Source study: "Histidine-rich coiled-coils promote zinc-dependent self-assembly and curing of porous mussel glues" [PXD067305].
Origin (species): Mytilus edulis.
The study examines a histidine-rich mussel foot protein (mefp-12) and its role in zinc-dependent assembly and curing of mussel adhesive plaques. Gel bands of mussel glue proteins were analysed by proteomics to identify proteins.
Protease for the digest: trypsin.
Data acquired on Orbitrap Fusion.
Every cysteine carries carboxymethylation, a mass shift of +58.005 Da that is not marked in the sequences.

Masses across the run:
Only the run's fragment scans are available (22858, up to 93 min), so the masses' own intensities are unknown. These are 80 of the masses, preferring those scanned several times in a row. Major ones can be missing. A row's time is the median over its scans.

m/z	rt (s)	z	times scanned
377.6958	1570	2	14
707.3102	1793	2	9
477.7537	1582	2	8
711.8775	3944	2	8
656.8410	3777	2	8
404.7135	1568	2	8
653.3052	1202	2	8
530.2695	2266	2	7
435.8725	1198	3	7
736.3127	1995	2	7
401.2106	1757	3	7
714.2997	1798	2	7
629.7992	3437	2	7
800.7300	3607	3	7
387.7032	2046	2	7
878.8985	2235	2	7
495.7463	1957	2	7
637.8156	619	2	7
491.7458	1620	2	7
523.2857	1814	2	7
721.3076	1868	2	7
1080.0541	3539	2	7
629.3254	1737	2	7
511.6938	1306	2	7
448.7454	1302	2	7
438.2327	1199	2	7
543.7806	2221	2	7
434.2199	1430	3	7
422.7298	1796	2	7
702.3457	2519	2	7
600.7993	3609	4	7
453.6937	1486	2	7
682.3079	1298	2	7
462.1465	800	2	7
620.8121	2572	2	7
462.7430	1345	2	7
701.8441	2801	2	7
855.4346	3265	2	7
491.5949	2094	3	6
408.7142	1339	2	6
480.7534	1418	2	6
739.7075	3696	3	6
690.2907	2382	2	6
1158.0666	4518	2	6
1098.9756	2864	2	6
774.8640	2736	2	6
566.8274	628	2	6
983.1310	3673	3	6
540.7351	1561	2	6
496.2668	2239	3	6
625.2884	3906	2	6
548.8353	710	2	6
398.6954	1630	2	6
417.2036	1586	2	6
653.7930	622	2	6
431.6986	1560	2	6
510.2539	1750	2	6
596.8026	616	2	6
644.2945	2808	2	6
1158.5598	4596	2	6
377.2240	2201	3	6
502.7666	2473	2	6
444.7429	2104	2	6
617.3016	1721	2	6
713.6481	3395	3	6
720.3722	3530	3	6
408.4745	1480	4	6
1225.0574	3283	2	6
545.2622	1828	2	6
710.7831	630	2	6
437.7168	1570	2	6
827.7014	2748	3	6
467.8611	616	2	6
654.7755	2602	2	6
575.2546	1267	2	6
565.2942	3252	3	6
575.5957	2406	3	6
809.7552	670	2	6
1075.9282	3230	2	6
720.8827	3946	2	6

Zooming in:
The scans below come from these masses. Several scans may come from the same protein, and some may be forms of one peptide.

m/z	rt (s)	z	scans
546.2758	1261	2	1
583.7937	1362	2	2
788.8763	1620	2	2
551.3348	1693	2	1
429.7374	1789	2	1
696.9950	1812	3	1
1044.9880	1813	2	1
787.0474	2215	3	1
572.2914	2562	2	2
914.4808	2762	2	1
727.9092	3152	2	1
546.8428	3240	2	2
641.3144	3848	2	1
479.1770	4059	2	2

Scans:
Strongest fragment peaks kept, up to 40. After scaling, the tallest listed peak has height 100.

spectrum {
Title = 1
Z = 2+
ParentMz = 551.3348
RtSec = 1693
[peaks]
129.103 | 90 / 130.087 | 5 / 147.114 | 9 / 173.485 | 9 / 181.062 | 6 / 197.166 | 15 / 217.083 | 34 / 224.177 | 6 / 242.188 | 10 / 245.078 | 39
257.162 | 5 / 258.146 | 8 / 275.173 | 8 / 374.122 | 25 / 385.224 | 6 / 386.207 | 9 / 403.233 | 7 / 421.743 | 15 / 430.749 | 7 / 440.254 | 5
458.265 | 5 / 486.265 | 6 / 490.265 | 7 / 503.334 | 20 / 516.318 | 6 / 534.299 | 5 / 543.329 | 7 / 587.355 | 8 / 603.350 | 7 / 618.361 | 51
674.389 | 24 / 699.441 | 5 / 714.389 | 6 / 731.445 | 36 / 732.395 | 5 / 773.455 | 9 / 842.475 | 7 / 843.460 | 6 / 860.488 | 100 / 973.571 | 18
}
Candidates: {"KISVSALQQK": "99%"}
From: FLNA (MEDL_9784, A0A8S3QI84)
Annotated peaks:
860.49 → y8
129.10 → y1-H2O
674.39 → y6
973.57 → y9
421.74 → y8-H2O^2
242.19 → b2
147.11 → y1
773.46 → y7
386.21 → y3-NH3
258.15 → y2-NH3
587.36 → y5
275.17 → y2
403.23 → y3
430.75 → y8^2
842.48 → y8-H2O
516.32 → y4
843.46 → y8-NH3
224.18 → b2-H2O
385.22 → y3-H2O
699.44 → b7
130.09 → y1-NH3
257.16 → y2-H2O

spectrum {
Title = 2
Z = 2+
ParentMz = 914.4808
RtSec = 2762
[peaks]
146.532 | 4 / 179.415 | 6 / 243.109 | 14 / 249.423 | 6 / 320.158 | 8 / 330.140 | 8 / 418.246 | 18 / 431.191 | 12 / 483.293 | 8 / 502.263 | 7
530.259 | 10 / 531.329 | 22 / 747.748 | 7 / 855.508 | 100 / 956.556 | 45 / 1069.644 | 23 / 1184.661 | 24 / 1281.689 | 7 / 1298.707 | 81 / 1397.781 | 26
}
Candidates: {"TSNQVNDLTPQVITAAR": "99%"}
From: Vinculin (MEDL_36897, A0A8S3SQS6)
Annotated peaks:
855.51 → y8
1298.71 → y12
956.56 → y9
1397.78 → y13
1184.66 → y11
1069.64 → y10
531.33 → y5
418.25 → y4
243.11 → internal NQ
431.19 → b4
530.26 → b5
330.14 → internal SNQ
1281.69 → y12-NH3
502.26 → a5

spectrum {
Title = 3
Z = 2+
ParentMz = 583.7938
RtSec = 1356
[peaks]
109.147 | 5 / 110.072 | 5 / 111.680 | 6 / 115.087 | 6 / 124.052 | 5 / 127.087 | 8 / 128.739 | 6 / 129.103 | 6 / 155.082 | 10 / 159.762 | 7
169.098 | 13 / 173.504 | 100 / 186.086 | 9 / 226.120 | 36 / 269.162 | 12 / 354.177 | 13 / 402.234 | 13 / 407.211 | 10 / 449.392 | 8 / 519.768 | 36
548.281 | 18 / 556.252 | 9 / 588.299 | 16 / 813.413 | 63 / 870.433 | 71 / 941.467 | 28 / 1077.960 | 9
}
Candidates: {"AGPAGPQGETGPK": "99%"}
From: Precollagen P (preCol-P, O16161)
Annotated peaks:
870.43 → y9
813.41 → y8
519.77 → y11^2
226.12 → b3
941.47 → y10
548.28 → y12^2
588.30 → y6
169.10 → internal PA
402.23 → y4
354.18 → b5
155.08 → internal GP
407.21 → y8^2
186.09 → internal QG
127.09 → internal GP-CO
129.10 → y1-H2O

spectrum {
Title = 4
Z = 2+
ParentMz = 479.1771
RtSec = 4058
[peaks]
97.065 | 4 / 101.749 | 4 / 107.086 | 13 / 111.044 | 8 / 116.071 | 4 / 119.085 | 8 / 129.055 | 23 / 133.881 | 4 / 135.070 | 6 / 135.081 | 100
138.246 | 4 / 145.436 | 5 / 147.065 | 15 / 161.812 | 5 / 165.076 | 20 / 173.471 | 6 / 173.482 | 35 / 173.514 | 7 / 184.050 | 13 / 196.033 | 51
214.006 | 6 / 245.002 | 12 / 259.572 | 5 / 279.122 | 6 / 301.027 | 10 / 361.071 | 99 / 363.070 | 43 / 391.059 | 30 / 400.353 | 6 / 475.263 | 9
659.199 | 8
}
Candidates: not identified

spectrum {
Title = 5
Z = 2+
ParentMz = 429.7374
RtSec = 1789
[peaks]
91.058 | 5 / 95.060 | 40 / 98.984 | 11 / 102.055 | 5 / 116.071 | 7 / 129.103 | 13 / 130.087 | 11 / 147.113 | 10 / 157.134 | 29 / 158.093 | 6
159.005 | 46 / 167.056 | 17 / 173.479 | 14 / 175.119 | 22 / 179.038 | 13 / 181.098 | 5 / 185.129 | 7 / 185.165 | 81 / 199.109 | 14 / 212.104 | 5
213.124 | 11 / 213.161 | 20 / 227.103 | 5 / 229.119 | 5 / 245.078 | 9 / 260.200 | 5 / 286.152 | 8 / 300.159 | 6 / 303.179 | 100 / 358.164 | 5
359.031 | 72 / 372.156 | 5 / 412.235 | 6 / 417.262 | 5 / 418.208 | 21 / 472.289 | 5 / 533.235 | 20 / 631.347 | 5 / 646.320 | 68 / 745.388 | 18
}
Candidates: {"IVIDDQR": "98%"}
From: Precollagen P (preCol-P, O16161)
Annotated peaks:
303.18 → y2
185.17 → a2
646.32 → y5
175.12 → y1
418.21 → y3
533.24 → y4
213.16 → b2
745.39 → y6
286.15 → y2-NH3
158.09 → y1-NH3
229.12 → internal ID

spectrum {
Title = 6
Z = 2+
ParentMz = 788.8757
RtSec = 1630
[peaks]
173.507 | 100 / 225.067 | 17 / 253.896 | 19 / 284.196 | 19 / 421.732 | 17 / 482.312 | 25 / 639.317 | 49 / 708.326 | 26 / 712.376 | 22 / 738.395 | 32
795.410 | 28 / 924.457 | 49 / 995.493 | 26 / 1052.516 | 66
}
Candidates: {"GGQGPQGAEGPSGPAGPR": "90%"}
From: Precollagen P (preCol-P, O16161)
Annotated peaks:
1052.52 → y12
924.46 → y10
639.32 → y14^2
738.40 → y8
795.41 → y9
995.49 → y11

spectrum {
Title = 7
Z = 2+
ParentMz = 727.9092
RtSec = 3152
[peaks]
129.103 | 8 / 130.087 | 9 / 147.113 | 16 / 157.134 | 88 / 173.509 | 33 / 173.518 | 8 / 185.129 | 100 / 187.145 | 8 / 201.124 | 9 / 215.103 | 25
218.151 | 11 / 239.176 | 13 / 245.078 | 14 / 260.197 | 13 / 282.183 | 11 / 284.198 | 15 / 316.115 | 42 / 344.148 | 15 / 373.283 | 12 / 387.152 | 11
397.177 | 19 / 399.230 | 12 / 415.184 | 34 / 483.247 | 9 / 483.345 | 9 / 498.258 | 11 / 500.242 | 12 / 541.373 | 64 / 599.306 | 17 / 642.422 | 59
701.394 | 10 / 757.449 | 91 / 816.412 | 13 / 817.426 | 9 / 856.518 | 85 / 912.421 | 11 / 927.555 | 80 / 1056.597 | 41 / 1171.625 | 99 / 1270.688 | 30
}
Candidates: {"ALVDEAVDTPALIK": "99%"}
From: Vinculin (MEDL_36897, A0A8S3SQS6)
Annotated peaks:
185.13 → b2
1171.63 → y11
757.45 → y7
157.13 → a2
856.52 → y8
927.56 → y9
541.37 → y5
642.42 → y6
316.12 → internal DEA
1056.60 → y10
415.18 → internal VDEA
1270.69 → y12
215.10 → internal VD
599.31 → b6
147.11 → y1
344.15 → internal VDE
284.20 → b3
245.08 → internal DE
260.20 → y2
373.28 → y3
399.23 → b4
282.18 → internal PAL
130.09 → y1-NH3
129.10 → y1-H2O

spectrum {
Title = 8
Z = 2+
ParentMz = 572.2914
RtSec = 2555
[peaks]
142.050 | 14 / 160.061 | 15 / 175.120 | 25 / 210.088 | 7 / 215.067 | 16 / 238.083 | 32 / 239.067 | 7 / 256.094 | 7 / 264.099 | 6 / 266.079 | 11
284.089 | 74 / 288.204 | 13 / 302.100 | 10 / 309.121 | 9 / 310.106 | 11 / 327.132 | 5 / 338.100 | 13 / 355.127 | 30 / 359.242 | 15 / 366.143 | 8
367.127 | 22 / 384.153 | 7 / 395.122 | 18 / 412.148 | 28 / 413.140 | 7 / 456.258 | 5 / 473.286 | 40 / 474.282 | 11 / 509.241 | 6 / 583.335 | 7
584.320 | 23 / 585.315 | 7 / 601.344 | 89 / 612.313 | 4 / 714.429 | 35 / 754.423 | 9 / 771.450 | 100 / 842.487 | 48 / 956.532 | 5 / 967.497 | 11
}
Candidates: unidentified

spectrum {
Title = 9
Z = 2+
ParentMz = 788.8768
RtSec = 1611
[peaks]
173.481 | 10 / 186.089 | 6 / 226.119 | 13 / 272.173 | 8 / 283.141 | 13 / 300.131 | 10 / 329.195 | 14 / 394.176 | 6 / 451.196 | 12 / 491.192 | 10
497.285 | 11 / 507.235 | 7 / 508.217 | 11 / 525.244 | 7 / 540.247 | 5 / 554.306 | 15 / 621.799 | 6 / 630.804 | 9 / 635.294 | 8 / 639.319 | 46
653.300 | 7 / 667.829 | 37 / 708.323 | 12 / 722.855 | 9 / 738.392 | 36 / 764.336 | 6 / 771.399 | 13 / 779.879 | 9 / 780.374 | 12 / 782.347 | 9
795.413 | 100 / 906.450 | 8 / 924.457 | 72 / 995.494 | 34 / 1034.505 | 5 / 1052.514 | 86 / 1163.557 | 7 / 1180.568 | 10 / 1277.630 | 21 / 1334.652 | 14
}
The same precursor as scan 6 and at about the same time. Shared peaks include that scan's y8, y9, y10, y11, y12 and y14^2.
Candidates: {"GGQGPQGAEGPSGPAGPR": "99%"}
From: Precollagen P (preCol-P, O16161)
Annotated peaks:
795.41 → y9
1052.51 → y12
924.46 → y10
639.32 → y14^2
667.83 → y15^2
738.39 → y8
995.49 → y11
1277.63 → y14
554.31 → y6
329.20 → y3
1334.65 → y15
226.12 → internal PQ
283.14 → internal QGP
780.37 → precursor-NH3^2
497.29 → y5
508.22 → b6-NH3
300.13 → b4
1180.57 → y13
779.88 → precursor-H2O^2
722.86 → y16-H2O^2
782.35 → b9
630.80 → y14-NH3^2
906.45 → y10-H2O
272.17 → y2
635.29 → b8-H2O
507.24 → b6-H2O
653.30 → b8
1163.56 → y13-NH3
525.24 → b6
764.34 → b9-H2O
186.09 → internal GQ
540.25 → internal PQGAEG
1034.51 → y12-H2O

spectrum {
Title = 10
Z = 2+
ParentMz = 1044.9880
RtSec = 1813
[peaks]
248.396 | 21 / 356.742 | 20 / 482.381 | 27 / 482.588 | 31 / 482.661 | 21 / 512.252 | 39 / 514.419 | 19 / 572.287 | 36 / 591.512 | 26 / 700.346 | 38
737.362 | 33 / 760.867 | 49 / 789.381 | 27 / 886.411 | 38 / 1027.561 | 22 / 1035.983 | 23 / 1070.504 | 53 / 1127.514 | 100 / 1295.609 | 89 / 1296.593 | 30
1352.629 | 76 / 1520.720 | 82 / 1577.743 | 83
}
Candidates: {"GPTGAQGPAGPAGPSGEQGPGGER": "90%"}
From: Precollagen P (preCol-P, O16161)
Annotated peaks:
1127.51 → y12
1295.61 → y14
1577.74 → y18
1520.72 → y17
1352.63 → y15
1070.50 → y11
760.87 → y17^2
512.25 → b6
700.35 → y7
886.41 → y9
572.29 → y6
737.36 → b9
789.38 → y18^2
1035.98 → precursor-H2O^2

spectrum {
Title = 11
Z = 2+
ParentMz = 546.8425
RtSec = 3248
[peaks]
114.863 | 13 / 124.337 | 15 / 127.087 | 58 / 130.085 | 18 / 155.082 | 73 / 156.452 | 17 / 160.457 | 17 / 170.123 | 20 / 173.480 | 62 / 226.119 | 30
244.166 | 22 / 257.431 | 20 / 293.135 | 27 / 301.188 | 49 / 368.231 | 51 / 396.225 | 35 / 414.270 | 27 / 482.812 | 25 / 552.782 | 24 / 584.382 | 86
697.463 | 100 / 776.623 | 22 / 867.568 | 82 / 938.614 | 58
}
Candidates: {"GPAGIIGLIGPK": "99%"}
From: Precollagen P (preCol-P, O16161)
Annotated peaks:
697.46 → y7
584.38 → y6
867.57 → y9
155.08 → b2
127.09 → a2
938.61 → y10
368.23 → a5
301.19 → y3
396.23 → b5
226.12 → b3
414.27 → y4
244.17 → y2
130.09 → y1-NH3

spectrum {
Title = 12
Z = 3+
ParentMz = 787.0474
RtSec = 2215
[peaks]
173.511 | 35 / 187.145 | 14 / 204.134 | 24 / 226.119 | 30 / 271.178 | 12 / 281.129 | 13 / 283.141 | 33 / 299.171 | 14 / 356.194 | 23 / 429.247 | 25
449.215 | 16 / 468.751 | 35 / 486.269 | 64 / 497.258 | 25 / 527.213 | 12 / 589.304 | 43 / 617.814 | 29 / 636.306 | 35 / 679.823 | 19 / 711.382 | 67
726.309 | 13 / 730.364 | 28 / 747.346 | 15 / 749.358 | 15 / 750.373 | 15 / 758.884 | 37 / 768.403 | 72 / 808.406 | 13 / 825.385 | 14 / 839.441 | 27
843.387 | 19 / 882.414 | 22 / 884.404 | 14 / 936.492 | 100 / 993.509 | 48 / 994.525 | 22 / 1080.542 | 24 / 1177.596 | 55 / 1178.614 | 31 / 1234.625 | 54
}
Candidates: {"GLQGSN(deam)GEVGPQGPSGPAGPQGPQGK": "90%"}
From: Precollagen P (preCol-P, O16161)
Annotated peaks:
936.49 → y10
768.40 → y8
711.38 → y7
486.27 → y5
1177.60 → y13
1234.63 → y14
993.51 → y11
589.30 → y13^2
758.88 → y17^2
468.75 → y10^2
283.14 → internal GPQ
226.12 → internal PQ
617.81 → y14^2
730.36 → y16^2
839.44 → y9
429.25 → y4
497.26 → y11^2
204.13 → y2
1080.54 → y12
356.19 → b4
843.39 → b9
750.37 → y17-NH3^2
825.39 → b9-H2O
299.17 → b3
808.41 → y18^2
726.31 → b8-H2O
271.18 → a3

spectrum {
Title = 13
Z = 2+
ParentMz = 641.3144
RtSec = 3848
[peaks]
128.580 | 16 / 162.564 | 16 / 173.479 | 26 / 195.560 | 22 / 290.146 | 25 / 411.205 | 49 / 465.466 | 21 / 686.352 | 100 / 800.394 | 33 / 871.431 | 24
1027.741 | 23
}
Candidates: {"(pyro)-QWLANPALDDR": "90%"}
From: Vinculin (MEDL_36897, A0A8S3SQS6)
Annotated peaks:
686.35 → y6
411.21 → b3
800.39 → y7
290.15 → y2
871.43 → y8

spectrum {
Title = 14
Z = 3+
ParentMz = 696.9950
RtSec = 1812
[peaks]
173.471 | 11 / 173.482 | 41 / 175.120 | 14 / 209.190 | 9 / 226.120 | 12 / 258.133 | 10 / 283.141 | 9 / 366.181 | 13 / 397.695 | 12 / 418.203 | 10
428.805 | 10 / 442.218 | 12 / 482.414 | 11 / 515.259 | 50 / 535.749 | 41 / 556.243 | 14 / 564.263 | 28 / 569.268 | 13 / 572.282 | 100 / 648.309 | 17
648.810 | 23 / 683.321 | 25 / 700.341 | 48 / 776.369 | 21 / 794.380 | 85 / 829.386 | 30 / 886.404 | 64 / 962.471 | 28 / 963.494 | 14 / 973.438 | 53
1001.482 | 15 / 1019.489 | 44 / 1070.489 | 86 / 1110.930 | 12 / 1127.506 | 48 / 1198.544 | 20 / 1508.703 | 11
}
Same neutral mass as scan 10, in a different charge state and at about the same time. Shared peaks include that scan's y6, y7, y9, y11 and y12.
Candidates: {"GPTGAQGPAGPAGPSGEQGPGGER": "99%"}
From: Precollagen P (preCol-P, O16161)
Annotated peaks:
572.28 → y6
1070.49 → y11
794.38 → b10
886.40 → y9
973.44 → y10
515.26 → y5
700.34 → y7
1127.51 → y12
1019.49 → b13
535.75 → y11^2
829.39 → y8
564.26 → y12^2
962.47 → b12
683.32 → y7-NH3
648.81 → y14^2+i
776.37 → b10-H2O
1198.54 → y13
648.31 → y14^2
1001.48 → b13-H2O
175.12 → y1
569.27 → b7
366.18 → b5-H2O
226.12 → internal GPA
258.13 → y5^2
418.20 → y4
283.14 → internal QGP

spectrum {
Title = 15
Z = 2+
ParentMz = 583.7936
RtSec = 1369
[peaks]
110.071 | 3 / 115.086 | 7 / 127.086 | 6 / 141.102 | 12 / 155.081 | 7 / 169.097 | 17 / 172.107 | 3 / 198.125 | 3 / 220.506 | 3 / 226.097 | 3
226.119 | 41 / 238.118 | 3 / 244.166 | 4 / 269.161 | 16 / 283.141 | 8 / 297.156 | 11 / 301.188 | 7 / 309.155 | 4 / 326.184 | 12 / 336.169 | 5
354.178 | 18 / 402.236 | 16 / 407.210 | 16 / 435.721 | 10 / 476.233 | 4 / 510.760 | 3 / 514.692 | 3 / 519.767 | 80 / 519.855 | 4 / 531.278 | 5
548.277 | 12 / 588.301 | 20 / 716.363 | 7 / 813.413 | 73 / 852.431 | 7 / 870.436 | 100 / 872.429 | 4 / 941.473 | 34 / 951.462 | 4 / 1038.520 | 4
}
Same precursor as scan 3 and at about the same time. The peaks in common include that scan's y4, y6, y8, y8^2, y9, y10, y11^2 and y12^2.
Candidates: {"AGPAGPQGETGPK": "99%"}
From: Precollagen P (preCol-P, O16161)
Annotated peaks:
870.44 → y9
519.77 → y11^2
813.41 → y8
226.12 → b3
941.47 → y10
588.30 → y6
354.18 → b5
169.10 → internal PA
269.16 → a4
407.21 → y8^2
402.24 → y4
548.28 → y12^2
141.10 → internal PA-CO
326.18 → a5
297.16 → b4
435.72 → y9^2
283.14 → internal GPQ
852.43 → y9-H2O
716.36 → y7
155.08 → internal GP
301.19 → y3
127.09 → internal GP-CO
531.28 → y5
336.17 → b5-H2O
244.17 → y2
1038.52 → y11
198.13 → a3
510.76 → y11-H2O^2

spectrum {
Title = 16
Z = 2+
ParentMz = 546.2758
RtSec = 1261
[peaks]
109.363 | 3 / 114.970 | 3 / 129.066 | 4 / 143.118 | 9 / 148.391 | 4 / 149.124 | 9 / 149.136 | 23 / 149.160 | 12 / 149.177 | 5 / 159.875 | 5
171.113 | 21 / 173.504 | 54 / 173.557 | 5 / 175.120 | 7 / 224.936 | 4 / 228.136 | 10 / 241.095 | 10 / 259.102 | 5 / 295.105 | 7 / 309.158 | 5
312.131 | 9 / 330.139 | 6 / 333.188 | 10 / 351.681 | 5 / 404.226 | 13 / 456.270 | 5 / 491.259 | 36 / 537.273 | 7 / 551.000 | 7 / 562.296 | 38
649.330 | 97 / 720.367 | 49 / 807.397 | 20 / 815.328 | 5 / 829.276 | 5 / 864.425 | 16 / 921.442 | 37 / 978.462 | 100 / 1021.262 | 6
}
Candidates: {"IGGGSASASAASR": "99%"}
From: Precollagen P (preCol-P, O16161)
Annotated peaks:
978.46 → y12
649.33 → y7
720.37 → y8
562.30 → y6
921.44 → y11
491.26 → y5
171.11 → b2
807.40 → y9
864.43 → y10
404.23 → y4
228.14 → b3
333.19 → y3
143.12 → a2
175.12 → y1
537.27 → precursor-H2O^2
259.10 → internal GGGS
351.68 → y8-H2O^2

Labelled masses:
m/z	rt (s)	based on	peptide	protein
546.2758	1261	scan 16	IGGGSASASAASR	preCol-P
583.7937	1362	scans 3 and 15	AGPAGPQGETGPK	preCol-P
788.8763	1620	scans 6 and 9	GGQGPQGAEGPSGPAGPR	preCol-P
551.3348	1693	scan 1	KISVSALQQK	FLNA (A0A8S3QI84)
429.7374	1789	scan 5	IVIDDQR	preCol-P
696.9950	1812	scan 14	GPTGAQGPAGPAGPSGEQGPGGER	preCol-P
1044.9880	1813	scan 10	GPTGAQGPAGPAGPSGEQGPGGER	preCol-P
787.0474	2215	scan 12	GLQGSN(deam)GEVGPQGPSGPAGPQGPQGK	preCol-P
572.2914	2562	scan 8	unknown	-
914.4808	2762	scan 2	TSNQVNDLTPQVITAAR	Vinculin (A0A8S3SQS6)
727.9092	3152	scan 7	ALVDEAVDTPALIK	Vinculin (A0A8S3SQS6)
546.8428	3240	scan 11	GPAGIIGLIGPK	preCol-P
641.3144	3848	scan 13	(pyro)-QWLANPALDDR	Vinculin (A0A8S3SQS6)
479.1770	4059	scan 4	unknown	-

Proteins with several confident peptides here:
- Scans 2, 7 and 13: 3 peptides of Vinculin (MEDL_36897, A0A8S3SQS6). These scans cover residues 131-141, 294-310 and 341-354 of its 709 residues.
- Scans 3, 5, 6, 9, 10, 11, 12, 14, 15 and 16: 7 peptides of Precollagen P (preCol-P, O16161). These scans cover residues 375-386, 471-496, 515-569, 667-673 and 829-841 of its 902 residues.